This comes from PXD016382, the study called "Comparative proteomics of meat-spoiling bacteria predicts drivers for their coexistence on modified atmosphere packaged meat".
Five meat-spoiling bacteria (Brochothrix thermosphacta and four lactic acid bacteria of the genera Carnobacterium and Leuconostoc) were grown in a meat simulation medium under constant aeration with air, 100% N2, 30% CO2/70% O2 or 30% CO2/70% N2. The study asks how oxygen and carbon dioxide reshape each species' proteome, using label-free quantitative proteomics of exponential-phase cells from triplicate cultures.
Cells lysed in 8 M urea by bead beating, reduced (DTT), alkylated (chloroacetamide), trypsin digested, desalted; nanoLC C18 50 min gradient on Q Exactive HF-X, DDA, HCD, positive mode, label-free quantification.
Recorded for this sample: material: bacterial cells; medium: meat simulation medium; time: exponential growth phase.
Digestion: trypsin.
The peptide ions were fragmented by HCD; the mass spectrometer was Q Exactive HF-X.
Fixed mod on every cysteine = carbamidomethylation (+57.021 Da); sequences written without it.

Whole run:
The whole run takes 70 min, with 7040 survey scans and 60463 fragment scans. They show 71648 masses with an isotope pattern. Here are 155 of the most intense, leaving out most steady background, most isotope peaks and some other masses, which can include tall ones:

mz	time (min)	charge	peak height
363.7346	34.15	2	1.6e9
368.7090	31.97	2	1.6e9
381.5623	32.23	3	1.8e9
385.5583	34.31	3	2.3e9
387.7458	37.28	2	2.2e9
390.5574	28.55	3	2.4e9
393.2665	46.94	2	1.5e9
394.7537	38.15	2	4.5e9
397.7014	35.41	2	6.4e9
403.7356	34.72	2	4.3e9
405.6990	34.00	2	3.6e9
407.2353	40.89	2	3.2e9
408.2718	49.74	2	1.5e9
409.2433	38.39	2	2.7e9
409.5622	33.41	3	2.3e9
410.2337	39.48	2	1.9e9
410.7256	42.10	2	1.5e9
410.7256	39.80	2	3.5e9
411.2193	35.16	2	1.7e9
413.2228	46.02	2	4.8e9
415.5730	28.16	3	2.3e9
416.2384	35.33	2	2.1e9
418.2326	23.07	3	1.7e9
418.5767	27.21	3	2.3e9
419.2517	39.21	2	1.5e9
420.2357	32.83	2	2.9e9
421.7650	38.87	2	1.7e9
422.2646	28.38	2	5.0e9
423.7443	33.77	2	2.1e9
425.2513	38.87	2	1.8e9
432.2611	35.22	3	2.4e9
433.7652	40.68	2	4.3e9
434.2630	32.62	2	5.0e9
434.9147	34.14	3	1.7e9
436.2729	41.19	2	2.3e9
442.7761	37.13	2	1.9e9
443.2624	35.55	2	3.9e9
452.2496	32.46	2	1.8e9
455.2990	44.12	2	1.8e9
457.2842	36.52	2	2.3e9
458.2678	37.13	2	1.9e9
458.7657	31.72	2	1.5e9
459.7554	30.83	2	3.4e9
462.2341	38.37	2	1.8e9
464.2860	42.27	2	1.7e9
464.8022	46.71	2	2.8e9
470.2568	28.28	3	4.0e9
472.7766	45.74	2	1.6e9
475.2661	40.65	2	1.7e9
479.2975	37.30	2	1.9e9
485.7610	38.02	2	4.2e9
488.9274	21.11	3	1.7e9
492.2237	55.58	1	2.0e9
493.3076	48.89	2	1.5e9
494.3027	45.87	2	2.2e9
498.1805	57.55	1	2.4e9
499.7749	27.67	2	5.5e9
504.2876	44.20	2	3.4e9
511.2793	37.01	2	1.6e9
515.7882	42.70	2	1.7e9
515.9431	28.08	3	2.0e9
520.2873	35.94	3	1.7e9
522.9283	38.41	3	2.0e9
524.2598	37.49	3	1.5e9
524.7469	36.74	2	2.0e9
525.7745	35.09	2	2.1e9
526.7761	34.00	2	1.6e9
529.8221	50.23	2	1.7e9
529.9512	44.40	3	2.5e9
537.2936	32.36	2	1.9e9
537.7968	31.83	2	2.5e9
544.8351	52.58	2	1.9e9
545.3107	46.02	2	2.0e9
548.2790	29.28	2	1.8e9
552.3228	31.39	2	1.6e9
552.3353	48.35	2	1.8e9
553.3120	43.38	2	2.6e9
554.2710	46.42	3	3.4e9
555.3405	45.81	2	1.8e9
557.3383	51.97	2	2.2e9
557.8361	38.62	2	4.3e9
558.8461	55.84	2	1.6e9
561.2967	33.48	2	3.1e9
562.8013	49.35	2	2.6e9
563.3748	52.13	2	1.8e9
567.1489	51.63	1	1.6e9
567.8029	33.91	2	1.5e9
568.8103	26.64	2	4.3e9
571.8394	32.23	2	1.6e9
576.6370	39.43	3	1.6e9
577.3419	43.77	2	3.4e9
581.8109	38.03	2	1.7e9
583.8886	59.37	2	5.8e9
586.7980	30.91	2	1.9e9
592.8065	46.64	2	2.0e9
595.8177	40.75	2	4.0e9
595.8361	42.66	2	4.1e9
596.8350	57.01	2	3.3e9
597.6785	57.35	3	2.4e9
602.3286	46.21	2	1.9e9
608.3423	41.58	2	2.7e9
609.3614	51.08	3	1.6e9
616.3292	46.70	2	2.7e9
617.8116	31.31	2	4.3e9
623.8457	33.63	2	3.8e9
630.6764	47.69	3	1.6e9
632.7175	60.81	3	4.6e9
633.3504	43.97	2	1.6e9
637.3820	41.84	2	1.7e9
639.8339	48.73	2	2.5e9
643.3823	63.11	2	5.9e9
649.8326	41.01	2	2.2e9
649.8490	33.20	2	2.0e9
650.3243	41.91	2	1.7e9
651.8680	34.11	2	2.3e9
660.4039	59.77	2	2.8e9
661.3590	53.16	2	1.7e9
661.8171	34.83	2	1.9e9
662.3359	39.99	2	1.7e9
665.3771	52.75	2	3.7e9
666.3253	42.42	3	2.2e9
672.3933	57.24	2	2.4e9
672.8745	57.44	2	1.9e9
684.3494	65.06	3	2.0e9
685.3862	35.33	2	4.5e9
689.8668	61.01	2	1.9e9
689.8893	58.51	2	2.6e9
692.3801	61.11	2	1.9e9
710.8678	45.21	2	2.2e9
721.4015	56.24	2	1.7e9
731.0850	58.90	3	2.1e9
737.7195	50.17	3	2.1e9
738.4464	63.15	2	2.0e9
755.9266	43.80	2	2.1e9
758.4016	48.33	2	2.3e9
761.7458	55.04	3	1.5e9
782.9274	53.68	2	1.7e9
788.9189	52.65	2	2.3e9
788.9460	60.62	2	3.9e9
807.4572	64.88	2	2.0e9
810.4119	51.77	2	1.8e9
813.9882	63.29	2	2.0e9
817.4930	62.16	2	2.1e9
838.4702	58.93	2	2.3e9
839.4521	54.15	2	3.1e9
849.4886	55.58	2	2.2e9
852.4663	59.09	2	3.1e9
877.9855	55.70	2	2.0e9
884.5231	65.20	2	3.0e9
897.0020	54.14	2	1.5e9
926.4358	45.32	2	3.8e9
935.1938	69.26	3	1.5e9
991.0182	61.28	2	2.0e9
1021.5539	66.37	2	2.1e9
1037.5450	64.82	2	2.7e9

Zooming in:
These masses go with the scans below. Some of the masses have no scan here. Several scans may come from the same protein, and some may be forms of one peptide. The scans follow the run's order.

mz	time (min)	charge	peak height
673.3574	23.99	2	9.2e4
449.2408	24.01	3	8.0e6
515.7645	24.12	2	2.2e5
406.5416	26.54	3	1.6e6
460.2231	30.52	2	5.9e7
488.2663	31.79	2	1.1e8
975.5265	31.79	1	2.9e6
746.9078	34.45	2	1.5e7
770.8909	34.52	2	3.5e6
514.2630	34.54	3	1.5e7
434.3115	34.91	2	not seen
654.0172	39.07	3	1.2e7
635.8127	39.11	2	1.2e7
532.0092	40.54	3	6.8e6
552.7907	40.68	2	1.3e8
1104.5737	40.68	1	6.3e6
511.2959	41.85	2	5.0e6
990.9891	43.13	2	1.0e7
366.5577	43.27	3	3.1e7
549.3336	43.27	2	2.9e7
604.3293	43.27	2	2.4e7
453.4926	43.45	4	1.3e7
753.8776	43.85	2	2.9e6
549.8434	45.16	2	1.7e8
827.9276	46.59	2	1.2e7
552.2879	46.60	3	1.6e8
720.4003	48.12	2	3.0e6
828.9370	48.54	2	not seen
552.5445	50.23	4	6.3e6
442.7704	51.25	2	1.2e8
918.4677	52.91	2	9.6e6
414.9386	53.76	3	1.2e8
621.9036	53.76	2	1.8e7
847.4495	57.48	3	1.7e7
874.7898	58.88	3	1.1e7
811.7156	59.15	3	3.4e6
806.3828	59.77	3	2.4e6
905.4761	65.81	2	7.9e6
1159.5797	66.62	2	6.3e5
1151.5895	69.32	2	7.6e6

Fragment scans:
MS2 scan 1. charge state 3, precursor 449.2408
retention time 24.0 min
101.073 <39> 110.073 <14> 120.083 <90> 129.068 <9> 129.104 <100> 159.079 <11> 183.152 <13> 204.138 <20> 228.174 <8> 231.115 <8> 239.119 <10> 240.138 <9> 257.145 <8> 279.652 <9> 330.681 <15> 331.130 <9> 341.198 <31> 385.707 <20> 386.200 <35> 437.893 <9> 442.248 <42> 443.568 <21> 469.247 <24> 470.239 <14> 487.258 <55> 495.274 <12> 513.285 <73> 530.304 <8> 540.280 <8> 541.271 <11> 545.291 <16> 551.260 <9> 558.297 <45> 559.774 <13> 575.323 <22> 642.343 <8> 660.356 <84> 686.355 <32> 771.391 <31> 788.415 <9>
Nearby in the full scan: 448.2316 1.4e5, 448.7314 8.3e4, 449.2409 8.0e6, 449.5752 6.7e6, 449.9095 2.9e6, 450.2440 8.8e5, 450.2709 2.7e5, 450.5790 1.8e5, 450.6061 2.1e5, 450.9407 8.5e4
Putative IDs:
  KVSGN(deam)AQFATHGK: 90%
Source protein: lipoate--protein ligase (lplJ, A0A1D2LUD1)
Peak annotations:
- 129.104: y1-H2O
- 120.083: imm F
- 660.356: y6
- 513.285: y5
- 487.258: b5
- 558.297: b6
- 442.248: y4
- 101.073: imm Q
- 386.200: y7-NH3^2+
- 686.355: b7
- 771.391: y7-NH3
- 341.198: y3
- 469.247: b5-H2O
- 443.568: parent-NH3^3+
- 385.707: y7-H2O^2+
- 204.138: y2
- 330.681: y6^2+
- 110.073: imm H
- 559.774: y11^2+
- 495.274: y5-H2O
- 541.271: b6-NH3
- 239.119: TH internal
- 788.415: y7
- 279.652: b6^2+
- 331.130: SGN(deam)A internal
- 551.260: y11-NH3^2+
- 530.304: a6
- 642.343: y6-H2O
- 540.280: b6-H2O
- 257.145: y5^2+
- 228.174: b2

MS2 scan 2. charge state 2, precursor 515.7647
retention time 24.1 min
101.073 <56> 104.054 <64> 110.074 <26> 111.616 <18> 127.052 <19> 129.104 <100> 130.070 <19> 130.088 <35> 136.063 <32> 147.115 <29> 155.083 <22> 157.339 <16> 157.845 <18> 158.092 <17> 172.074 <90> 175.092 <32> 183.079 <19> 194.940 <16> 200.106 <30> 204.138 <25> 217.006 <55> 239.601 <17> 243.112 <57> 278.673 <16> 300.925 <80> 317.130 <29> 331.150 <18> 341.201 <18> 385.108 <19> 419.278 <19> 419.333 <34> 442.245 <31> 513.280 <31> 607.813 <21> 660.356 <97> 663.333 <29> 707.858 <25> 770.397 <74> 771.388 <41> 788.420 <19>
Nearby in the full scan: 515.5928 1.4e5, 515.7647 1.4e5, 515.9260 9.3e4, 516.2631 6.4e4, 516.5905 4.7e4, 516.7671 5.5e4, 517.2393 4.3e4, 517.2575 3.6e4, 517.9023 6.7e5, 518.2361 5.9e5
Compared with scan 1, the neutral mass is about 315.19 Da lighter. The peaks in common include scan 1's y2, y3, y4, y5, y6 and y7. Shifted by that mass: that scan's b5 to 172.074 (b2 here), b6 to 243.112 (b3 here).
Putative IDs:
  GNAQFATHGK: 99%
Source protein: lipoate--protein ligase (lplJ, A0A1D2LUD1)
Peak annotations:
- 129.104: y1-H2O
- 660.356: y6
- 172.074: b2
- 770.397: y7-H2O
- 243.112: b3
- 101.073: imm Q
- 771.388: y7-NH3
- 130.088: y1-NH3
- 442.245: y4
- 513.280: y5
- 147.115: y1
- 110.074: imm H
- 204.138: y2
- 788.420: y7
- 341.201: y3

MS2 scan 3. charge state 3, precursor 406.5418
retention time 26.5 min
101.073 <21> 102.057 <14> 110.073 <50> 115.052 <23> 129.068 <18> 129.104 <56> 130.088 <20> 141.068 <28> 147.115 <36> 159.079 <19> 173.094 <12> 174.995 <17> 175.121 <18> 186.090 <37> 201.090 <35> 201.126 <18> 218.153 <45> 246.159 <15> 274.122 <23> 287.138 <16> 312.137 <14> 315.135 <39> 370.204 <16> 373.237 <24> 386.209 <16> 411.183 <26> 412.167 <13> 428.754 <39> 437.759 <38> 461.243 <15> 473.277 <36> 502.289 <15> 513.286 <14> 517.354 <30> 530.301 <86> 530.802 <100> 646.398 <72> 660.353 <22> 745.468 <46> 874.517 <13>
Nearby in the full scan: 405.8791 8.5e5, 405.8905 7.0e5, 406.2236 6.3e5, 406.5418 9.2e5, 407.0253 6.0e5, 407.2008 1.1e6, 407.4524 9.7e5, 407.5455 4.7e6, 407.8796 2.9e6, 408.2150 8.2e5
Putative IDs:
  VSGN(deam)AQFATHGK: 45%
Source protein: lipoate--protein ligase (lplJ, A0A1D2LUD1), if the peptide is right
Peak annotations:
- 110.073: imm H
- 147.115: y1
- 660.353: y6
- 130.088: y1-NH3
- 513.286: y5

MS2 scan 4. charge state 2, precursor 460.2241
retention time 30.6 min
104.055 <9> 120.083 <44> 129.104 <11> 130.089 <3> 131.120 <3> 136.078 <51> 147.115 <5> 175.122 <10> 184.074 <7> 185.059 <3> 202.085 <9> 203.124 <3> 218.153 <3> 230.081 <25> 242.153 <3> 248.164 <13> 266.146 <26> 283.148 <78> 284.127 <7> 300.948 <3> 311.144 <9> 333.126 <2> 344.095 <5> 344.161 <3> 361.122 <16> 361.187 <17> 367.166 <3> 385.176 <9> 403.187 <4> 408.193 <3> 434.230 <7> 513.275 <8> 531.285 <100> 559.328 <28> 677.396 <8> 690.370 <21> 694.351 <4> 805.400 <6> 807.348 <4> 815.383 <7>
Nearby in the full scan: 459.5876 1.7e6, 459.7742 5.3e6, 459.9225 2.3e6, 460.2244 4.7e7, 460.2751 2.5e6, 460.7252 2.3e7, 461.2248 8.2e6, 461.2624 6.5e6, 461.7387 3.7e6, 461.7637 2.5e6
Putative IDs:
  NDMVVGER: 99%
Source protein: lipoate--protein ligase (lplJ, A0A1D2LUD1)
Peak annotations:
- 559.328: y5
- 230.081: b2
- 690.370: y6
- 361.187: y3
- 361.122: b3
- 175.122: y1
- 104.055: imm M
- 202.085: a2
- 805.400: y7
- 344.095: b3-NH3
- 344.161: y3-NH3
- 333.126: a3

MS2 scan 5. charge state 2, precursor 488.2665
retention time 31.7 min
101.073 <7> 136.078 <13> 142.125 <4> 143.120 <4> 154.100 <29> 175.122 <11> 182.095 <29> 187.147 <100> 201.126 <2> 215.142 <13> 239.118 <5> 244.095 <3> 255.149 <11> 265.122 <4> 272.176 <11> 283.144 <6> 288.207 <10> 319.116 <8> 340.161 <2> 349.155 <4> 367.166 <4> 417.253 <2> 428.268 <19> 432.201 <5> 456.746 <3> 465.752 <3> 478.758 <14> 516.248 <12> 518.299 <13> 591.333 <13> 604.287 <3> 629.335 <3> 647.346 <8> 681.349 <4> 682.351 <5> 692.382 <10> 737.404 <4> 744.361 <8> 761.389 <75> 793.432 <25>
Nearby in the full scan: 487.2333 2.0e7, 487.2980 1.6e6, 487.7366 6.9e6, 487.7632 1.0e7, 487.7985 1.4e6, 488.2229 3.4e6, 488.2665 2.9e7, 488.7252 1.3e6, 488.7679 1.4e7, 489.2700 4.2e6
Putative IDs:
  TINETEIR: 99%
Source protein: Cell shape-determining protein MreB (mbl, A0A1D2JY36)
Peak annotations:
- 187.147: a2
- 761.389: y6
- 215.142: b2
- 518.299: y4
- 175.122: y1
- 288.207: y2
- 744.361: y6-NH3
- 647.346: y5
- 244.095: NE internal
- 629.335: y5-H2O
- 417.253: y3

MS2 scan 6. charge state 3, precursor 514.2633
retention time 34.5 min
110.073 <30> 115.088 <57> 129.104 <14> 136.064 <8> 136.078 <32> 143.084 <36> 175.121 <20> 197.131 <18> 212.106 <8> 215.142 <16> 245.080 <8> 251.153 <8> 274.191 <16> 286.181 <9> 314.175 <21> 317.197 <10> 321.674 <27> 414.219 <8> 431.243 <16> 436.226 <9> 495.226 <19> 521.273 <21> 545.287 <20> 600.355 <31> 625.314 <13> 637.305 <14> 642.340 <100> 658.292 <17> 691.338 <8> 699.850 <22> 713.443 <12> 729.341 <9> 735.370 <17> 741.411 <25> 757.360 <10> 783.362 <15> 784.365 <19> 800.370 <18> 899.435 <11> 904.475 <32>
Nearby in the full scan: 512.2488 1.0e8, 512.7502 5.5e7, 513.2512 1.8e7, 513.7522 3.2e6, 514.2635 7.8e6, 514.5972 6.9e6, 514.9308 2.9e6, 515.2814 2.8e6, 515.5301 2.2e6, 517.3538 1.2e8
Putative IDs:
  AADELHYVPNNAAR: 99%
Source protein: LacI family transcriptional regulator (CNY62_02915, A0A1D2LHB6)
Peak annotations:
- 642.340: y6
- 115.088: a2
- 143.084: b2
- 136.078: imm Y
- 904.475: y8
- 110.073: imm H
- 321.674: y6^2+
- 741.411: y7
- 699.850: y12^2+
- 521.273: y9^2+
- 545.287: y5
- 175.121: y1
- 495.226: DELH internal
- 800.370: b7
- 197.131: VP internal
- 735.370: y13^2+
- 431.243: y4
- 637.305: b6
- 625.314: y6-NH3
- 899.435: b8
- 317.197: y3
- 691.338: y12-NH3^2+
- 251.153: LH internal
- 245.080: DE internal
- 414.219: y4-NH3
- 212.106: PN internal

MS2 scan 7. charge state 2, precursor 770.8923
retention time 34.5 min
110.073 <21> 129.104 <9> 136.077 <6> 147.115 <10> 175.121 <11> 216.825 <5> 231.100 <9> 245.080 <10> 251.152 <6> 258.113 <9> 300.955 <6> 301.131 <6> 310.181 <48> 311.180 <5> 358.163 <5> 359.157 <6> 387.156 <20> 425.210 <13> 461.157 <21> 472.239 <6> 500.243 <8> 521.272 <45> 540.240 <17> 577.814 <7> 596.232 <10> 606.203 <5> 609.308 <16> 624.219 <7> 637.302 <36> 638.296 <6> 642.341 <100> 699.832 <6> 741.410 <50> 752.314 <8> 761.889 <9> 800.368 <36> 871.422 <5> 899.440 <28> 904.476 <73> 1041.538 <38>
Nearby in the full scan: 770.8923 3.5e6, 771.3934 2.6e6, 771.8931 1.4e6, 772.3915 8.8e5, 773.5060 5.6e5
The same neutral mass as scan 6, in a different charge state and at about the same time. The peaks in common include that scan's b6, b7, b8, y1, y6, y7, y8 and y9^2+.
Putative IDs:
  AADELHYVPNNAAR: 99%
Source protein: LacI family transcriptional regulator (CNY62_02915, A0A1D2LHB6)
Peak annotations:
- 642.341: y6
- 904.476: y8
- 741.410: y7
- 521.272: y9^2+
- 1041.538: y9
- 800.368: b7
- 637.302: b6
- 899.440: b8
- 110.073: imm H
- 387.156: b4
- 609.308: a6
- 175.121: y1
- 245.080: DE internal
- 761.889: parent-H2O^2+
- 258.113: b3
- 500.243: b5
- 577.814: y10^2+
- 251.152: LH internal
- 136.077: imm Y

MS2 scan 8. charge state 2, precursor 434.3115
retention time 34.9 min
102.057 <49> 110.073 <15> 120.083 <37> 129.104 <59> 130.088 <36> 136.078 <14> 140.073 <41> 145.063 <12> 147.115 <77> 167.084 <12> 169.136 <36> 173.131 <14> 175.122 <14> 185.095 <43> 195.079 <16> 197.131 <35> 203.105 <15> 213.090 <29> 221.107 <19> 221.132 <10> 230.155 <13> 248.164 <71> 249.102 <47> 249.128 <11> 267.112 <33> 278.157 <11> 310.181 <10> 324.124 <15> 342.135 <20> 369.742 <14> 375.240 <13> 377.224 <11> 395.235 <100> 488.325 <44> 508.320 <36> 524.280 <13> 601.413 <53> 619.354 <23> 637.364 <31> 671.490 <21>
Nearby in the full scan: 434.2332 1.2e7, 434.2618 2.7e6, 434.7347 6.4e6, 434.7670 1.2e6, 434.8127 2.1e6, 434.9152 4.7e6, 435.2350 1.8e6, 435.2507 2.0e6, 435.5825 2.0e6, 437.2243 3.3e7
Putative IDs: unidentified

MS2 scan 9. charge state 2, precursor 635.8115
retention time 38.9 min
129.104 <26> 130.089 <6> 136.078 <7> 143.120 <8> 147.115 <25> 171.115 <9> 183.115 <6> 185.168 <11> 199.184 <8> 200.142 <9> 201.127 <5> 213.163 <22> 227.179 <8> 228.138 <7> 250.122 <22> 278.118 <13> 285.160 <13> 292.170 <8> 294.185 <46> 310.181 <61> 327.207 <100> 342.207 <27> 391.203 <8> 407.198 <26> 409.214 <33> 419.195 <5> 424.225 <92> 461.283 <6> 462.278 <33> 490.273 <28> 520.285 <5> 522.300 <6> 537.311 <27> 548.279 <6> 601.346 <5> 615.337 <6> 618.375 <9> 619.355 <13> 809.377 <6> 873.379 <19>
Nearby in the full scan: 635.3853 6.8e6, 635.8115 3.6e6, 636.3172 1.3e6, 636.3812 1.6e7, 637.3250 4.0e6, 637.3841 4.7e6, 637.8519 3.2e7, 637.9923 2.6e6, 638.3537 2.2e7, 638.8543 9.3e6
Putative IDs:
  VANISEFM(ox)SEK: 90%
Source protein: lipoate--protein ligase (lplJ, A0A1D2LUD1)
Peak annotations:
- 147.115: y1
- 873.379: y7
- 285.160: b3
- 171.115: b2
- 143.120: a2
- 130.089: y1-NH3

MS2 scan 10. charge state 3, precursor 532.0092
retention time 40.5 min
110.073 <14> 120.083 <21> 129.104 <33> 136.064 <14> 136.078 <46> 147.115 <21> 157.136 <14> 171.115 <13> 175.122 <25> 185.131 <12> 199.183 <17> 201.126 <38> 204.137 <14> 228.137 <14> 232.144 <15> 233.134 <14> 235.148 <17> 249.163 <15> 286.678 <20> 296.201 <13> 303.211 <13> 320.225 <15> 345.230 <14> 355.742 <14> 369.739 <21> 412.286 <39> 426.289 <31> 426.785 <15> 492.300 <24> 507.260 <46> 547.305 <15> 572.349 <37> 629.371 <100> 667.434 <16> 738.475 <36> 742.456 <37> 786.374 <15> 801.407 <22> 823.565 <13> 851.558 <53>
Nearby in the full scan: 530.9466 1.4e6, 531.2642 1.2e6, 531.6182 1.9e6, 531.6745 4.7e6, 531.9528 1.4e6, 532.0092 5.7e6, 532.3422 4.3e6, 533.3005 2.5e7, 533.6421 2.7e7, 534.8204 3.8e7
Putative IDs:
  SKRPVVALIGPTAVGK picked at isotope +1: 99%
Source protein: tRNA dimethylallyltransferase (miaA, A0A2X0QGZ7)
Peak annotations:
- 629.371: y7
- 851.558: b8
- 572.349: y6
- 742.456: y8
- 738.475: b7
- 129.104: y1-H2O
- 147.115: y1
- 369.739: b7^2+
- 286.678: y6^2+
- 235.148: b4^2+
- 667.434: b6
- 228.137: AVG internal
- 204.137: y2
- 296.201: PVV internal
- 823.565: a8

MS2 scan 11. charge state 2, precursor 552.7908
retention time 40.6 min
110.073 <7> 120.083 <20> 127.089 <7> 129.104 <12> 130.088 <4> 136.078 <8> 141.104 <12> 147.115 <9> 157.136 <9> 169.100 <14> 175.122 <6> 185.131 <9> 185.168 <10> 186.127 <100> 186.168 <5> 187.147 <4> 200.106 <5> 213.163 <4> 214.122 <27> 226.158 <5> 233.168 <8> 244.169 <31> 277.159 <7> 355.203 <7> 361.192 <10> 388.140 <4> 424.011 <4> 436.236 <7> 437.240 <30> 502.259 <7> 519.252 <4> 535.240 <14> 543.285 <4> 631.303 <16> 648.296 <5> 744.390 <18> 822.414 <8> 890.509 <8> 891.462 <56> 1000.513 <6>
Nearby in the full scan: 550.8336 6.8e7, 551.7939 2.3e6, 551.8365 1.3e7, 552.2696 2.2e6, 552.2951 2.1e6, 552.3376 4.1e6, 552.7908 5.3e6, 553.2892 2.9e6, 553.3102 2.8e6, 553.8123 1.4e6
Putative IDs:
  NVFIEEEPK: 99%
Source protein: Cell shape-determining protein MreB (mbl, A0A1D2JY36)
Peak annotations:
- 186.127: a2
- 891.462: y7
- 244.169: y2
- 214.122: b2
- 120.083: imm F
- 744.390: y6
- 631.303: y5
- 129.104: y1-H2O
- 361.192: b3
- 147.115: y1
- 355.203: y3-H2O
- 502.259: y4
- 226.158: y2-H2O
- 519.252: FIEE internal
- 130.088: y1-NH3
- 388.140: EEE internal

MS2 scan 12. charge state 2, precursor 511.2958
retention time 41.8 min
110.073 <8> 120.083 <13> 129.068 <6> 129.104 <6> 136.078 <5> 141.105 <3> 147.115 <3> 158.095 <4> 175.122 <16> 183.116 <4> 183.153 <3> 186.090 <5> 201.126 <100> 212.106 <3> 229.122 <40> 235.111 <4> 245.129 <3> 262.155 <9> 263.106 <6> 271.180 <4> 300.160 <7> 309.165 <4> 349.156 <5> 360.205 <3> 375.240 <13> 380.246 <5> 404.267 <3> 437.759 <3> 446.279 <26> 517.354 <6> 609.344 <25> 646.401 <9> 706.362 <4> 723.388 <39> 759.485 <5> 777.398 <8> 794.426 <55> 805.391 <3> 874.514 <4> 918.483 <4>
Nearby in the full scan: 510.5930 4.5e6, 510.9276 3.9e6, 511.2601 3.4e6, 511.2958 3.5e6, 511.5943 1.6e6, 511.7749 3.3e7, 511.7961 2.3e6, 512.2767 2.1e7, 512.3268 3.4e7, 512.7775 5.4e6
Putative IDs:
  FDIELTKR: 99%
Source protein: lipoate--protein ligase (lplJ, A0A1D2LUD1)
Peak annotations:
- 175.122: y1
- 120.083: imm F
- 646.401: y5
- 263.106: b2
- 517.354: y4
- 759.485: y6
- 380.246: y6^2+
- 235.111: a2
- 158.095: y1-NH3
- 874.514: y7
- 404.267: y3
- 437.759: y7^2+
Further peaks fit a co-eluting peptide: DLANYAISR (2+), giving b2 229.122, y2 262.155, b3 300.160, y3 375.240, y4 446.279, y5 609.344, y6 723.388, y7 794.426

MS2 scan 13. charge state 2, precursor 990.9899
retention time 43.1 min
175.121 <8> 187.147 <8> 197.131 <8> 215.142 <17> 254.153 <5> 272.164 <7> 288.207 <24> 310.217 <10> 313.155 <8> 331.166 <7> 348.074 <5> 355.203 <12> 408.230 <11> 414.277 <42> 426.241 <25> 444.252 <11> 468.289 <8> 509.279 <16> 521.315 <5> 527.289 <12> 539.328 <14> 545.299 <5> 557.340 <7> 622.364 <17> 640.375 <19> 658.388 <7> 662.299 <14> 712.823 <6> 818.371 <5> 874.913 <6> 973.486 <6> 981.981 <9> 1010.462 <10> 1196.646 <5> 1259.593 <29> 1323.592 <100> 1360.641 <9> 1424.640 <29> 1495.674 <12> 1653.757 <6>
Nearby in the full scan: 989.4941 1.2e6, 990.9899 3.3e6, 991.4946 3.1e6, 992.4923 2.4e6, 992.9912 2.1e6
Putative IDs:
  ITIGTATPTDTEETM(ox)DIR: 90%
Source protein: Cell shape-determining protein MreB (mbl, A0A1D2JY36)
Peak annotations:
- 1323.592: y11
- 1259.593: y11-CH4SO
- 1424.640: y12
- 288.207: y2
- 640.375: b7-H2O
- 215.142: b2
- 662.299: y11^2+
- 539.328: b6-H2O
- 1495.674: y13
- 310.217: b3-H2O
- 1010.462: y8
- 981.981: parent-H2O^2+
- 1360.641: y12-CH4SO
- 197.131: b2-H2O
- 468.289: b5-H2O
- 187.147: a2
- 175.121: y1
- 272.164: TIG internal
- 557.340: b6
- 658.388: b7
- 331.166: GTAT internal
- 1653.757: y15
- 712.823: y12^2+
- 874.913: y16-H2O^2+
- 254.153: TIG-H2O internal
- 818.371: y15-H2O^2+

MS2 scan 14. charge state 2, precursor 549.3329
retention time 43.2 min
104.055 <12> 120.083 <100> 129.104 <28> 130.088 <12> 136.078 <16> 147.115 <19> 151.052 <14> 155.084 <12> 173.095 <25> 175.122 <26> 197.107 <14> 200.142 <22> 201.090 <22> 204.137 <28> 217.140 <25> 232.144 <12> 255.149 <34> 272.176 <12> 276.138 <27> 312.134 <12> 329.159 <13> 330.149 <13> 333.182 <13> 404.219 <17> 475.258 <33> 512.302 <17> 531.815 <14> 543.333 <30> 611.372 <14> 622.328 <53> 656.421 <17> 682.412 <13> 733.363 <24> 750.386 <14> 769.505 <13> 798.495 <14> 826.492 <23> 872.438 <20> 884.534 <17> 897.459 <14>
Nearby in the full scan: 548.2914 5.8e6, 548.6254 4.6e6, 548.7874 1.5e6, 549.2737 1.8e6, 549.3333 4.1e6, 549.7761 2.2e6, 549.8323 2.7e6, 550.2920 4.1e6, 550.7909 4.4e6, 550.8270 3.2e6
Putative IDs:
  GRDLLTGLPR: 99%
Source protein: Cell shape-determining protein MreB (mbl, A0A1D2JY36)
Peak annotations:
- 255.149: y2-NH3
- 543.333: y5
- 175.122: y1
- 826.492: b8
- 884.534: y8
- 656.421: y6
- 798.495: a8
- 197.107: b2-NH3
- 769.505: y7
- 329.159: b3
- 312.134: b3-NH3
- 272.176: y2
Further peaks fit a co-eluting peptide: EAFQFAAEGK (2+), giving y1 147.115, b2 201.090, y2 204.137, y3 333.182, y4 404.219, y5 475.258, y6 622.328, y7 750.386, y8 897.459

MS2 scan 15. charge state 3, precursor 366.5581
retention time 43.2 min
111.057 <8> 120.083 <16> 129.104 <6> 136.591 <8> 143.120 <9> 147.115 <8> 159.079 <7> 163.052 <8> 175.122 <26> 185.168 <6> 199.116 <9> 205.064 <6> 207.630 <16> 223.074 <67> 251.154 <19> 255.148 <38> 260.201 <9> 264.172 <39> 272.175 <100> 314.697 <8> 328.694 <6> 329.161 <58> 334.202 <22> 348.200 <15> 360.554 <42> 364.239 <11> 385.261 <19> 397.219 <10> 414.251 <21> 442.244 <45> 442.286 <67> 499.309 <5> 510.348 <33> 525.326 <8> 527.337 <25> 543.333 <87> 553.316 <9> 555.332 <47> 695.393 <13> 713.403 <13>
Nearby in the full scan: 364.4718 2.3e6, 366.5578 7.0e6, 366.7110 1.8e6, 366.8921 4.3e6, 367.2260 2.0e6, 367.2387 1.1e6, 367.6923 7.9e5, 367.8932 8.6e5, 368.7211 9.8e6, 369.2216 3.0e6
Same neutral mass as scan 14, at another charge and at about the same time. The peaks in common include that scan's b3, y1, y2 and y5.
Putative IDs:
  GRDLLTGLPR: 99%
Source protein: Cell shape-determining protein MreB (mbl, A0A1D2JY36)
Peak annotations:
- 272.175: y2
- 543.333: y5
- 442.286: y4
- 329.161: b3
- 555.332: b5
- 442.244: b4
- 360.554: parent-H2O^3+
- 255.148: y2-NH3
- 175.122: y1
- 527.337: a5
- 414.251: a4
- 385.261: y3
- 348.200: b7-H2O^2+
- 695.393: b7-H2O
- 713.403: b7
- 525.326: y5-H2O
- 136.591: y2^2+
- 159.079: TG internal
- 328.694: b6^2+

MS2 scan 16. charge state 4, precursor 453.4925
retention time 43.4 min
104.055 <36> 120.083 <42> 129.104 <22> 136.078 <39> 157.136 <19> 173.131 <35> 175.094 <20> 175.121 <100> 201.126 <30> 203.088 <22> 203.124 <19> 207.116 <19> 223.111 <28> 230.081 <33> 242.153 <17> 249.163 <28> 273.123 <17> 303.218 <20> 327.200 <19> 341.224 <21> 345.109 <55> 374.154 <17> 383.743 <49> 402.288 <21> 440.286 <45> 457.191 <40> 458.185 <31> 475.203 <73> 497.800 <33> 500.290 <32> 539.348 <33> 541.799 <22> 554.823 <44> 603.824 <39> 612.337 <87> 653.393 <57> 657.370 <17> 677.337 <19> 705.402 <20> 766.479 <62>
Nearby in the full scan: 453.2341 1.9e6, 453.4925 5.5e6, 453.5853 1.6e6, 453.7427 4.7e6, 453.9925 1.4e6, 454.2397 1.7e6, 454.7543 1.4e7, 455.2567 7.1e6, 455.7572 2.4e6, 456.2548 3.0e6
Putative IDs:
  MAGNTLDNDILNHVKR: 99%
Source protein: Cell shape-determining protein MreB (mbl, A0A1D2JY36)
Peak annotations:
- 175.121: y1
- 612.337: y10^2+
- 475.203: b5
- 766.479: y6
- 653.393: y5
- 345.109: DND internal
- 383.743: y6^2+
- 440.286: y7^2+
- 554.823: y9^2+
- 457.191: b5-H2O
- 603.824: y10-NH3^2+
- 104.055: imm M
- 230.081: DN internal
- 497.800: y8^2+
- 539.348: y4
- 203.088: b2
- 341.224: ILN internal
- 402.288: y3
- 303.218: y2
- 175.094: a2
- 327.200: y5^2+
- 273.123: GNT internal
- 374.154: b4

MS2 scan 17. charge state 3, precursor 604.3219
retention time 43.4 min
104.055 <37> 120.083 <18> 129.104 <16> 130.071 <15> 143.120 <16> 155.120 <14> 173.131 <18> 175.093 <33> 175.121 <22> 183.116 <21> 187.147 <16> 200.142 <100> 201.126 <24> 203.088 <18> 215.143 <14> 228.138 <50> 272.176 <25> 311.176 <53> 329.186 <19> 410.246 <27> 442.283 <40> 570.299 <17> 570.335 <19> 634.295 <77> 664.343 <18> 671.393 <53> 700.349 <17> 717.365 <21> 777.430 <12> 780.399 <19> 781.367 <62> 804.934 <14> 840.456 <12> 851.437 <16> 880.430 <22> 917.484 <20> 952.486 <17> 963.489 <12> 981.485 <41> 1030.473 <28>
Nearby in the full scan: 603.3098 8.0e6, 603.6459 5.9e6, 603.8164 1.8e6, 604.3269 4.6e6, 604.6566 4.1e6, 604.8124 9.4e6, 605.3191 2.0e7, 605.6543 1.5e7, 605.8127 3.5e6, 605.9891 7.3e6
Putative IDs:
  MAGNTLDNDILNHVKR: 60%
Source protein: Cell shape-determining protein MreB (mbl, A0A1D2JY36), if the peptide is right
Peak annotations:
- 104.055: imm M
- 175.093: a2
- 175.121: y1
- 203.088: b2
- 804.934: y14^2+
- 840.456: y15^2+

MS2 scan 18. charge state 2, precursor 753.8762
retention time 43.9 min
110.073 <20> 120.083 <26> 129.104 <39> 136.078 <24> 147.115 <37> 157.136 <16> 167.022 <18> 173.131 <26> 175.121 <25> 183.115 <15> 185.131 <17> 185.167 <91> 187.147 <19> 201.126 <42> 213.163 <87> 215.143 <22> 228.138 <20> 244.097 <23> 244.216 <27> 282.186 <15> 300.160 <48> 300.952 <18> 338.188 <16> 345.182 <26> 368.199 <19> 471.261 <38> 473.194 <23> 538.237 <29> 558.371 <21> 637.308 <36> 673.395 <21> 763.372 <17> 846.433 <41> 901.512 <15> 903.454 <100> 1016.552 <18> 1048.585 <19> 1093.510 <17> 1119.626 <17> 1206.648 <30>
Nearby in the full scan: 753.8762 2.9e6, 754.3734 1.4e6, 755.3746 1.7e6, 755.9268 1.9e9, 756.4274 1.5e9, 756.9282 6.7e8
Putative IDs:
  LADLDNNIVTM(ox)DR picked at isotope +1: 99%
Source protein: LacI family transcriptional regulator (CNY62_02915, A0A1D2LHB6)
Peak annotations:
- 300.160: b3
- 846.433: y7-H2O
- 637.308: y5
- 538.237: y4
- 175.121: y1
- 185.131: b2
- 1093.510: y9
- 157.136: a2

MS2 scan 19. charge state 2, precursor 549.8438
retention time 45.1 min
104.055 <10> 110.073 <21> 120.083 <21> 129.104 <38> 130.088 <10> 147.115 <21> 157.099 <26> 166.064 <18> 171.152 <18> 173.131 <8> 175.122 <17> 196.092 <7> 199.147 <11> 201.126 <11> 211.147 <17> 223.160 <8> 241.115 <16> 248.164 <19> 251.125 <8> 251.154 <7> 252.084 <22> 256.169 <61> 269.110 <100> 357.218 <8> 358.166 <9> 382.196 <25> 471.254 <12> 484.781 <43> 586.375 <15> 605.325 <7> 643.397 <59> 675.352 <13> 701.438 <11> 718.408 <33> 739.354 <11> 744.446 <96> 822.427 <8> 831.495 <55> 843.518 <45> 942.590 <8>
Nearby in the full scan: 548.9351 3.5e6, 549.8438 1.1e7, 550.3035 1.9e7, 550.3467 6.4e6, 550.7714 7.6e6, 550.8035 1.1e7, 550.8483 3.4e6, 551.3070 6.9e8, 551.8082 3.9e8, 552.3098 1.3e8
Putative IDs:
  GVVVTGGGALLR: 99%
Source protein: Cell shape-determining protein MreB (mbl, A0A1D2JY36)
Peak annotations:
- 744.446: y8
- 256.169: b3
- 643.397: y7
- 843.518: y9
- 129.104: a2
- 157.099: b2
- 175.122: y1
- 586.375: y6
- 942.590: y10
- 357.218: VVTG internal
Further peaks fit a co-eluting peptide: MHILDEITK (2+), giving y1 147.115, y2 248.164, b2 269.110, b3 382.196, y5 605.325, y6 718.408, b6 739.354, y7 831.495

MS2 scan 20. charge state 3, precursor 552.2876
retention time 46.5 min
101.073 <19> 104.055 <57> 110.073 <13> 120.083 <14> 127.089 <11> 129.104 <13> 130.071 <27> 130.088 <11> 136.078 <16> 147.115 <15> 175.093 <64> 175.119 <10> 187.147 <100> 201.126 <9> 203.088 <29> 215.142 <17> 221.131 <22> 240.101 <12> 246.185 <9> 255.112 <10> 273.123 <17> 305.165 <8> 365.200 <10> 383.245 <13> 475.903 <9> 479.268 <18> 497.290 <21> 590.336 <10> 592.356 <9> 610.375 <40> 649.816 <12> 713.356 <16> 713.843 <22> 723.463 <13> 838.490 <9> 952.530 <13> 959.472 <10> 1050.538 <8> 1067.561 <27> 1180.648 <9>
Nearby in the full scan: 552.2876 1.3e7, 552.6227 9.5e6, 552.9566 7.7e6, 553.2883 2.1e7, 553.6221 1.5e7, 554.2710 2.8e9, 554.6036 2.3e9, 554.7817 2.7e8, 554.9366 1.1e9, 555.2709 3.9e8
Compared with scan 16, the neutral mass is about 156.10 Da lighter. Recurring here: scan 16's b2. Moved by the same mass: that scan's y2 to 147.115 (y1 here), y3 to 246.185 (y2 here), y4 to 383.245 (y3 here), y5 to 497.290 (y4 here), y6 to 610.375 (y5 here).
Putative IDs:
  MAGNTLDNDILNHVK: 99%
Source protein: Cell shape-determining protein MreB (mbl, A0A1D2JY36)
Peak annotations:
- 187.147: TL-CO internal
- 175.093: a2
- 104.055: imm M
- 610.375: y5
- 203.088: b2
- 1067.561: y9
- 497.290: y4
- 215.142: TL internal
- 273.123: GNT internal
- 147.115: y1
- 110.073: imm H
- 383.245: y3
- 723.463: y6
- 952.530: y8
- 129.104: y1-H2O
- 130.088: y1-NH3
- 255.112: GNT-H2O internal
- 365.200: LNH internal
- 1180.648: y10
- 246.185: y2
- 838.490: y7
- 1050.538: y9-NH3

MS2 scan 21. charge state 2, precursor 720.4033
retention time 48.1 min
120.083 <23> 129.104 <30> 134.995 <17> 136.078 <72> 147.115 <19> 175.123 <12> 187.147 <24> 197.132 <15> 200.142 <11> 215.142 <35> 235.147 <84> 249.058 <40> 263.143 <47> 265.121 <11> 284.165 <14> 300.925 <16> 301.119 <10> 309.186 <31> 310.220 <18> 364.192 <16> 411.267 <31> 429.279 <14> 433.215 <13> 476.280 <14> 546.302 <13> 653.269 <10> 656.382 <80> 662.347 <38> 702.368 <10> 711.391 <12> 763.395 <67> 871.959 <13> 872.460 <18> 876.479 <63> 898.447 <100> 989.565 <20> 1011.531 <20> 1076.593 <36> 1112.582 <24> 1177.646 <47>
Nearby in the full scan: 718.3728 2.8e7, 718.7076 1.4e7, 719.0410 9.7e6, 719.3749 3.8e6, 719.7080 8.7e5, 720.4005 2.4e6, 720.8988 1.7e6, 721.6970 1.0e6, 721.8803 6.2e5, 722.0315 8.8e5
Putative IDs:
  VYTSLITGESLEK: 90%
Source protein: LacI family transcriptional regulator (CNY62_02915, A0A1D2LHB6)
Peak annotations:
- 235.147: a2
- 136.078: imm Y
- 763.395: y7
- 876.479: y8
- 263.143: b2
- 1177.646: y11
- 662.347: y6
- 1076.593: y10
- 215.142: IT internal
- 129.104: y1-H2O
- 187.147: IT-CO internal
- 989.565: y9
- 147.115: y1
- 364.192: b3
- 197.132: IT-H2O internal
- 476.280: y4
- 546.302: b5-H2O
- 433.215: b4-H2O
- 711.391: parent-H2O^2+
- 265.121: YT internal

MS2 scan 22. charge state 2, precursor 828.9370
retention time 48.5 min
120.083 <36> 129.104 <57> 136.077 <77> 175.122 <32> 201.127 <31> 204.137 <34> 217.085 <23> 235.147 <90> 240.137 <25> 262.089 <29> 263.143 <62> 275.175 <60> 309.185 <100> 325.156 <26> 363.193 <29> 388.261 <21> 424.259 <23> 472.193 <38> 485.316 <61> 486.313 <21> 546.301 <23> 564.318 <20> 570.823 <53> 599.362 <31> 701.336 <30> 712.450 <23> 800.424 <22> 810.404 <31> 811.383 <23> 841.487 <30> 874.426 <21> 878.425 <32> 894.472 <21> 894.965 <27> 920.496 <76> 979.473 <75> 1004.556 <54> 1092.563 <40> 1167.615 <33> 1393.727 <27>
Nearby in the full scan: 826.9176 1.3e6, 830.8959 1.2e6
Putative IDs:
  VYTSLITGESLEKES picked at isotope +1: 90%
Source protein: LacI family transcriptional regulator (CNY62_02915, A0A1D2LHB6)
Peak annotations:
- 235.147: a2
- 136.077: imm Y
- 979.473: y9
- 263.143: b2
- 1092.563: y10
- 878.425: y8
- 363.193: y3
- 1393.727: y13
- 217.085: y2-H2O
- 546.301: b5-H2O

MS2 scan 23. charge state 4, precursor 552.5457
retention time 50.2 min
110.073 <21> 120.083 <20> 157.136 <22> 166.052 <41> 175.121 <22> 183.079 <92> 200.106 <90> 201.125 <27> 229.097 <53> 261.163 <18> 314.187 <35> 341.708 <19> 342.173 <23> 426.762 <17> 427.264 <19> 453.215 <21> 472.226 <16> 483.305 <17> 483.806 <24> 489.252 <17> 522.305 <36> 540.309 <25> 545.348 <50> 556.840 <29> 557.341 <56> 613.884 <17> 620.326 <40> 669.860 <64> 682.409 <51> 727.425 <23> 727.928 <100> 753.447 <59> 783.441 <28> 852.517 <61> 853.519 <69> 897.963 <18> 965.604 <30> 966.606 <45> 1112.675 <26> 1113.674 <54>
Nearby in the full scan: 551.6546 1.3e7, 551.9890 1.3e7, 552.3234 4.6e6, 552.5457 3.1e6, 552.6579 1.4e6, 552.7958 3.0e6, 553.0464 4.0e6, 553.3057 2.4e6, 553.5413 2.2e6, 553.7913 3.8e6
Putative IDs:
  LADLDNNIVTMDRDIVHPR: 60%
Source protein: LacI family transcriptional regulator (CNY62_02915, A0A1D2LHB6), if the peptide is right
Peak annotations:
- 669.860: y11^2+
- 620.326: y10^2+
- 175.121: y1
- 157.136: a2
- 110.073: imm H
- 897.963: y15^2+

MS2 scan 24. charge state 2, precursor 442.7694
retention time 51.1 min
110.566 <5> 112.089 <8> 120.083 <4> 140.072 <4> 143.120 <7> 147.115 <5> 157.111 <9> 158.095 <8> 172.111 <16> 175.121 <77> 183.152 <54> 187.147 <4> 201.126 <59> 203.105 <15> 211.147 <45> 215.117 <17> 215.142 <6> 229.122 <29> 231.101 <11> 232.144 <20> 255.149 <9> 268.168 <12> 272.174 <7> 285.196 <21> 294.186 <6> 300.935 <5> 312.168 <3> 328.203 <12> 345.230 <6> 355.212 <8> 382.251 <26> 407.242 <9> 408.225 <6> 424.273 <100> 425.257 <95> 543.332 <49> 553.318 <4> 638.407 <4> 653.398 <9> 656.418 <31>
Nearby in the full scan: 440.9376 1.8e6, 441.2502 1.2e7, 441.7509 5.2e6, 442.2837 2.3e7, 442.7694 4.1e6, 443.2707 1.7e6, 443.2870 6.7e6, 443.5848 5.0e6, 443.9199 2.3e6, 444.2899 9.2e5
Compared with scan 14, the neutral mass is about 213.13 Da lighter. The peaks in common include scan 14's y1, y2, y5 and y6.
Putative IDs:
  DLLTGLPR: 75%
Source protein: Cell shape-determining protein MreB (mbl, A0A1D2JY36), if the peptide is right
Peak annotations:
- 424.273: y4-H2O
- 425.257: y4-NH3
- 175.121: y1
- 201.126: a2
- 183.152: LP-CO internal
- 543.332: y5
- 211.147: LP internal
- 656.418: y6
- 229.122: b2
- 268.168: GLP internal
- 255.149: y2-NH3
- 157.111: y1-H2O
- 158.095: y1-NH3
- 112.089: imm R-NH3
- 272.174: y2
- 215.142: LT internal
- 638.407: y6-H2O
- 187.147: LT-CO internal

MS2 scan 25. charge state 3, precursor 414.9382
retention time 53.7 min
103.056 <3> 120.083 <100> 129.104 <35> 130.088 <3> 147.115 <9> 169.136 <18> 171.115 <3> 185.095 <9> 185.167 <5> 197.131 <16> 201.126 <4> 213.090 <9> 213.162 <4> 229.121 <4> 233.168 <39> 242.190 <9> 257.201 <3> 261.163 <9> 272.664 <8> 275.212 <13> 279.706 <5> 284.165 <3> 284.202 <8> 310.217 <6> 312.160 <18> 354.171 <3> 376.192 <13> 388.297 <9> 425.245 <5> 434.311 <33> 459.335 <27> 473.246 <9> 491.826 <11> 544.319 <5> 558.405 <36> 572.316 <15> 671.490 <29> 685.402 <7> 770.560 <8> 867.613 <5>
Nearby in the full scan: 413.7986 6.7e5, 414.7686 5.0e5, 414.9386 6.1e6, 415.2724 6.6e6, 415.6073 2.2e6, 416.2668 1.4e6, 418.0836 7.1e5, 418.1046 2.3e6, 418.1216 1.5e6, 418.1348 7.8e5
Putative IDs:
  FLDPVIVALKK: 99%
Source protein: lipoate--protein ligase (lplJ, A0A1D2LUD1)
Peak annotations:
- 120.083: imm F
- 233.168: a2
- 558.405: y5
- 129.104: y1-H2O
- 434.311: y8^2+
- 671.490: y6
- 459.335: y4
- 312.160: DPV internal
- 169.136: PV-CO internal
- 197.131: PV internal
- 572.316: b5
- 275.212: y2
- 376.192: b3
- 491.826: y9^2+
- 213.090: DP internal
- 473.246: b4
- 242.190: LK internal
- 261.163: b2
- 147.115: y1
- 185.095: DP-CO internal
- 388.297: y3
- 770.560: y7
- 284.202: IVA internal
- 685.402: b6
- 310.217: PVI internal
- 867.613: y8
- 425.245: LDPV internal
- 544.319: a5
- 185.167: VI-CO internal
- 279.706: y5^2+
- 213.162: VI internal
- 201.126: LD-CO internal
- 229.121: LD internal
- 130.088: y1-NH3
- 171.115: VA internal
- 257.201: y2-H2O

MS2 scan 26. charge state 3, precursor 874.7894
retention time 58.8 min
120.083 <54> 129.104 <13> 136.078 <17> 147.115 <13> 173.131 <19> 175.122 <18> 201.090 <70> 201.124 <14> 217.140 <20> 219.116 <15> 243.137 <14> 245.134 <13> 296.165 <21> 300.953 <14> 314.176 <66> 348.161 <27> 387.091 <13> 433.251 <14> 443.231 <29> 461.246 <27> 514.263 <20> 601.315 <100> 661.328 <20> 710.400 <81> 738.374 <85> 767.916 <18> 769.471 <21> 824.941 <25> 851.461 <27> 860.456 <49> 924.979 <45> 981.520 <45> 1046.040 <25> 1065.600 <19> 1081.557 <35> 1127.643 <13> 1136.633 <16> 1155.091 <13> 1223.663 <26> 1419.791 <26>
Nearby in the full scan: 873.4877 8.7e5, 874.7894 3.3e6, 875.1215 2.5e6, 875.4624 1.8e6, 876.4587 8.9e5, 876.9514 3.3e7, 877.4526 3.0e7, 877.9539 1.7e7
Putative IDs:
  EALFAELEANDPVSATLIHPNNTR: 99%
Source protein: tRNA dimethylallyltransferase (miaA, A0A2X0QGZ7)
Peak annotations:
- 601.315: y5
- 738.374: y6
- 710.400: y13^2+
- 201.090: b2
- 314.176: b3
- 120.083: imm F
- 860.456: y16^2+
- 981.520: y18^2+
- 924.979: y17^2+
- 1081.557: y20^2+
- 443.231: b4-H2O
- 461.246: b4
- 851.461: y7
- 348.161: FAE internal
- 1419.791: y13
- 1223.663: y11
- 1046.040: y19^2+
- 824.941: y15^2+
- 296.165: b3-H2O
- 661.328: b6
- 1065.600: y9
- 175.122: y1
- 767.916: y14^2+
- 1136.633: y10
- 219.116: FA internal
- 433.251: a4
- 243.137: EL internal
- 1155.091: y21^2+

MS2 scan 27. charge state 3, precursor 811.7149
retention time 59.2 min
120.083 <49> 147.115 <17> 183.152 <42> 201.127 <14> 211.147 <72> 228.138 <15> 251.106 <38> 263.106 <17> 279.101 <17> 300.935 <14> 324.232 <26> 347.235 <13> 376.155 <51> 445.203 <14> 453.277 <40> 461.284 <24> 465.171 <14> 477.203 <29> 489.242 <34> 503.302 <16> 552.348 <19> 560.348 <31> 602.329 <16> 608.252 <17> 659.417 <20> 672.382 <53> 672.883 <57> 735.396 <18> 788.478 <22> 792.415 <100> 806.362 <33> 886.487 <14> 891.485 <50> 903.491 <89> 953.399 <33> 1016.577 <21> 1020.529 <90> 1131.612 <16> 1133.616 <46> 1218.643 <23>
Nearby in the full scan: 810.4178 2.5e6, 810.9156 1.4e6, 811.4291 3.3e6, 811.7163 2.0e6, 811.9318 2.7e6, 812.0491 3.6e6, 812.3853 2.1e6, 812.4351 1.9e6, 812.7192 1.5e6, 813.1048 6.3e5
Putative IDs:
  M(ox)YSHGTLM(ox)FDSDIDEVVNSLK: 90%
Source protein: lipoate--protein ligase (lplJ, A0A1D2LUD1)
Peak annotations:
- 903.491: y8
- 120.083: imm F
- 953.399: b8
- 806.362: b7
- 560.348: y5
- 477.203: b8^2+
- 1218.643: y11
- 1016.577: y9
- 659.417: y6
- 608.252: b10^2+
- 147.115: y1
- 1131.612: y10
- 465.171: FDSD internal
- 347.235: y3
Further peaks fit a co-eluting peptide: DYPLIEVGTMTLNR (2+), giving b2 279.101, b3 376.155, b4 489.242, y4 503.302, b5 602.329, y6 735.396, y7 792.415, y8 891.485, y9 1020.529, y10 1133.616

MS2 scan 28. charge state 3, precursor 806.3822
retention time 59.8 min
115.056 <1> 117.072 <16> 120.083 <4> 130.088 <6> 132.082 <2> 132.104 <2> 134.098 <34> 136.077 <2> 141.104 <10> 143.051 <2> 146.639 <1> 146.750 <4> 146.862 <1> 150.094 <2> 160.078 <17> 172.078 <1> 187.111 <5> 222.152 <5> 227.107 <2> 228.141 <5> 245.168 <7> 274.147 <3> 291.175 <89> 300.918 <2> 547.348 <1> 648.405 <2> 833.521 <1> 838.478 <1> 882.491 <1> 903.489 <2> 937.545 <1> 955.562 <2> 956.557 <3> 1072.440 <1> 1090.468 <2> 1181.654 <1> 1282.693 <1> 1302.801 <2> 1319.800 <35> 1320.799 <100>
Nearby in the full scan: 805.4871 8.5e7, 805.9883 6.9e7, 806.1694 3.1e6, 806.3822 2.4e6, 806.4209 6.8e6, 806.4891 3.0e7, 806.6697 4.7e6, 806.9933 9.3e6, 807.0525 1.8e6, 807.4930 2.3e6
Putative IDs:
  MYSHGTLM(ox)FDSDIDEVVNSLK: 40%
  M(ox)YSHGTLMFDSDIDEVVNSLK: 20%
The fragments leave the site open.
Source protein: lipoate--protein ligase (lplJ, A0A1D2LUD1), if the peptide is right
Peak annotations, assuming the first:
- 130.088: y1-NH3
- 120.083: imm F
- 903.489: y8
- 136.077: imm Y

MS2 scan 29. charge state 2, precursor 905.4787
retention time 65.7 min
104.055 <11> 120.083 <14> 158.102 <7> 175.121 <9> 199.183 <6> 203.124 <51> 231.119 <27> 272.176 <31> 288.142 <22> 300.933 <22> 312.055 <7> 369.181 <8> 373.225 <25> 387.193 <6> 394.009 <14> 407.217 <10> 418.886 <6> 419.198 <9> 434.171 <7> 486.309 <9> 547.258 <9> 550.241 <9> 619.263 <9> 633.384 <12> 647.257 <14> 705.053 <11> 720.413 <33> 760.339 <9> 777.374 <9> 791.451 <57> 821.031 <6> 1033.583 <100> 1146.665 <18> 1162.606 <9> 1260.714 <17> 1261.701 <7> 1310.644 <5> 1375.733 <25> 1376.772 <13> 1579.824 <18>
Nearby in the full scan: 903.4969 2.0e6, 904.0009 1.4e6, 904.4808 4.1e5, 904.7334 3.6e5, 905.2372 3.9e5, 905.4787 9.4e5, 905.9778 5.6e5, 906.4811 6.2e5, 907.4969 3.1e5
Putative IDs:
  MVGFDNIEIASFLTPR: 99%
Source protein: LacI family transcriptional regulator (CNY62_02915, A0A1D2LHB6)
Peak annotations:
- 1033.583: y9
- 791.451: y7
- 203.124: a2
- 720.413: y6
- 272.176: y2
- 231.119: b2
- 373.225: y3
- 1375.733: y12
- 288.142: b3
- 1146.665: y10
- 1579.824: y14
- 1260.714: y11
- 647.257: b6-NH3
- 120.083: imm F
- 633.384: y5
- 104.055: imm M
- 175.121: y1
- 486.309: y4
- 760.339: b7-NH3
- 419.198: VGFD internal
- 777.374: b7
- 550.241: b5
- 434.171: GFDN internal

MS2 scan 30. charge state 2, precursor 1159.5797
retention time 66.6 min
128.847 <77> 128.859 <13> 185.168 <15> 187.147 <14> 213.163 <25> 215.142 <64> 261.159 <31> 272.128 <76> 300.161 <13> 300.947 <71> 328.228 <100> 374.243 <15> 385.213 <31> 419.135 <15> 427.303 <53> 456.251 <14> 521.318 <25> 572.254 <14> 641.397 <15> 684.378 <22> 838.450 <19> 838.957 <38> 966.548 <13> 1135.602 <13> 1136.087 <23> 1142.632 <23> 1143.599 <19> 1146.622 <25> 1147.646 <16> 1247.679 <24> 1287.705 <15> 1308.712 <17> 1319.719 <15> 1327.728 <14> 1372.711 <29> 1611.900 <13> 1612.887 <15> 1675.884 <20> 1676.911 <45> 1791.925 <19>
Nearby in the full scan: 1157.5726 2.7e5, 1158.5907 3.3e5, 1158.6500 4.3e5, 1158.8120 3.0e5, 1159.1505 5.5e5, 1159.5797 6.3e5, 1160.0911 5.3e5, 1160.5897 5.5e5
Putative IDs:
  DGVIADFDITQAM(ox)LQYFINK: 90%
Source protein: Cell shape-determining protein MreB (mbl, A0A1D2JY36)
Peak annotations:
- 272.128: b3
- 385.213: b4
- 261.159: y2
- 1372.711: y11
- 521.318: y4
- 684.378: y5
- 1143.599: y9
- 1308.712: y11-CH4SO
- 374.243: y3
- 456.251: b5
- 300.161: IAD internal

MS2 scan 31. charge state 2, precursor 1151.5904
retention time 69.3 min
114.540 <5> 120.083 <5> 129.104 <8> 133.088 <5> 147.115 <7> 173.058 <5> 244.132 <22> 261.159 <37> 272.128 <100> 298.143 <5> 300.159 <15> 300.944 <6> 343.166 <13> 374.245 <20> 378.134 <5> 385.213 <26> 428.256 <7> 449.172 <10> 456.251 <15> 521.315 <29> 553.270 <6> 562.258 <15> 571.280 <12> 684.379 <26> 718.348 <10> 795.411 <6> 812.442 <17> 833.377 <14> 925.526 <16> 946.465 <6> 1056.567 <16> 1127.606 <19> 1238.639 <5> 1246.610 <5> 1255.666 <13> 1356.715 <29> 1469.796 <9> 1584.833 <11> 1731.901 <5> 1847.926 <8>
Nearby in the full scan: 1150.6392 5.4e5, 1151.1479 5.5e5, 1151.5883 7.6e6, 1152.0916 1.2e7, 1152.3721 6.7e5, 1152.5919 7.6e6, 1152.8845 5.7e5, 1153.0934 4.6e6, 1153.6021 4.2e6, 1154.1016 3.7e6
Against scan 30, this peptide measures about 15.98 Da lighter. The peaks in common include scan 30's b3, b4, b5, y2, y3, y4 and y5. Shifted by that mass: that scan's y9 to 1127.606, y11 to 1356.715.
Putative IDs:
  DGVIADFDITQAMLQYFINK: 99%
Source protein: Cell shape-determining protein MreB (mbl, A0A1D2JY36)
Peak annotations:
- 272.128: b3
- 261.159: y2
- 521.315: y4
- 1356.715: y11
- 684.379: y5
- 385.213: b4
- 244.132: a3
- 374.245: y3
- 1127.606: y9
- 812.442: y6
- 1056.567: y8
- 925.526: y7
- 300.159: IAD internal
- 456.251: b5
- 833.377: b8
- 1255.666: y10
- 571.280: b6
- 1584.833: y13
- 718.348: b7
- 449.172: ADFD internal
- 1469.796: y12
- 129.104: y1-H2O
- 428.256: a5
- 147.115: y1
- 795.411: y6-NH3
- 553.270: b6-H2O
- 946.465: b9
- 1731.901: y14
- 378.134: DFD internal
- 173.058: b2
- 1246.610: b12
- 120.083: imm F
- 1238.639: y10-NH3

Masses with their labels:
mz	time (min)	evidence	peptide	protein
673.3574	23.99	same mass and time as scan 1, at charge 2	KVSGN(deam)AQFATHGK	lplJ
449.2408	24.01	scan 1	KVSGN(deam)AQFATHGK	lplJ
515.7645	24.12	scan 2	GNAQFATHGK	lplJ
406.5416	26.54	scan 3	VSGN(deam)AQFATHGK (only a guess)	lplJ, if the peptide is right
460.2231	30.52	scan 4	NDMVVGER	lplJ
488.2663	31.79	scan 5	TINETEIR	mbl
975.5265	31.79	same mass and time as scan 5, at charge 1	TINETEIR	mbl
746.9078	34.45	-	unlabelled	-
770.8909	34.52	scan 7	AADELHYVPNNAAR	LacI family transcriptional regulator (A0A1D2LHB6)
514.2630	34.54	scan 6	AADELHYVPNNAAR	LacI family transcriptional regulator (A0A1D2LHB6)
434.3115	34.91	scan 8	unlabelled	-
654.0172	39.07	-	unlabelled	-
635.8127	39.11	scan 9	VANISEFM(ox)SEK	lplJ
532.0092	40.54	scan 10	SKRPVVALIGPTAVGK picked at isotope +1	miaA
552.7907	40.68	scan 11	NVFIEEEPK	mbl
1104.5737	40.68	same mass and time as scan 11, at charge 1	NVFIEEEPK	mbl
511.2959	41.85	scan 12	FDIELTKR	lplJ
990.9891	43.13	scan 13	ITIGTATPTDTEETM(ox)DIR	mbl
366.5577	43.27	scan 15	GRDLLTGLPR	mbl
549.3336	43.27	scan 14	GRDLLTGLPR	mbl
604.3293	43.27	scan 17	MAGNTLDNDILNHVKR (uncertain)	mbl, if the peptide is right
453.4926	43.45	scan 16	MAGNTLDNDILNHVKR	mbl
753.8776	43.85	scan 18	LADLDNNIVTM(ox)DR picked at isotope +1	LacI family transcriptional regulator (A0A1D2LHB6)
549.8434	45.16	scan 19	GVVVTGGGALLR	mbl
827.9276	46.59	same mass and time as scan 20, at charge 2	MAGNTLDNDILNHVK	mbl
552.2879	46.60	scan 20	MAGNTLDNDILNHVK	mbl
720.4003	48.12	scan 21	VYTSLITGESLEK	LacI family transcriptional regulator (A0A1D2LHB6)
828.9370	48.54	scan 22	VYTSLITGESLEKES picked at isotope +1	LacI family transcriptional regulator (A0A1D2LHB6)
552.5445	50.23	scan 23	LADLDNNIVTMDRDIVHPR (uncertain)	LacI family transcriptional regulator (A0A1D2LHB6), if the peptide is right
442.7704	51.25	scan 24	DLLTGLPR (uncertain)	mbl, if the peptide is right
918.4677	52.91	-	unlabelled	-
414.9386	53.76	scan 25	FLDPVIVALKK	lplJ
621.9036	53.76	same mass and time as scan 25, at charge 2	FLDPVIVALKK	lplJ
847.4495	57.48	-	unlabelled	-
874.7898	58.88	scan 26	EALFAELEANDPVSATLIHPNNTR	miaA
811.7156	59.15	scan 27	M(ox)YSHGTLM(ox)FDSDIDEVVNSLK	lplJ
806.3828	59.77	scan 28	MYSHGTLM(ox)FDSDIDEVVNSLK (only a guess)	lplJ, if the peptide is right
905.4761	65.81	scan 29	MVGFDNIEIASFLTPR	LacI family transcriptional regulator (A0A1D2LHB6)
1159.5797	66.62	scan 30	DGVIADFDITQAM(ox)LQYFINK	mbl
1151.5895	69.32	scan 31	DGVIADFDITQAMLQYFINK	mbl

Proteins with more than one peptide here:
- Scans 1, 2, 4, 9, 12, 25 and 27: 7 peptides of lipoate--protein ligase (lplJ, A0A1D2LUD1). These scans cover residues 102-112, 123-164, 182-192 and 249-256 of its 331 residues. Scans 3 and 28 may belong here too.
- Scans 5, 11, 13, 14, 15, 16, 19, 20, 30 and 31: 8 peptides of Cell shape-determining protein MreB (mbl, A0A1D2JY36). These scans cover residues 66-85, 124-132, 176-191, 207-234, 237-244 and 277-288 of its 327 residues. Scans 17 and 24 may belong here too.
- Scans 6, 7, 18, 21, 22 and 29: 5 peptides of LacI family transcriptional regulator (CNY62_02915, A0A1D2LHB6). These scans cover residues 39-52, 127-139, 260-275 and 308-322 of its 322 residues. Scan 23 may belong here too.
- Scans 10 and 26: 2 peptides of tRNA dimethylallyltransferase (miaA, A0A2X0QGZ7). These scans cover residues 2-17 and 137-160 of its 310 residues.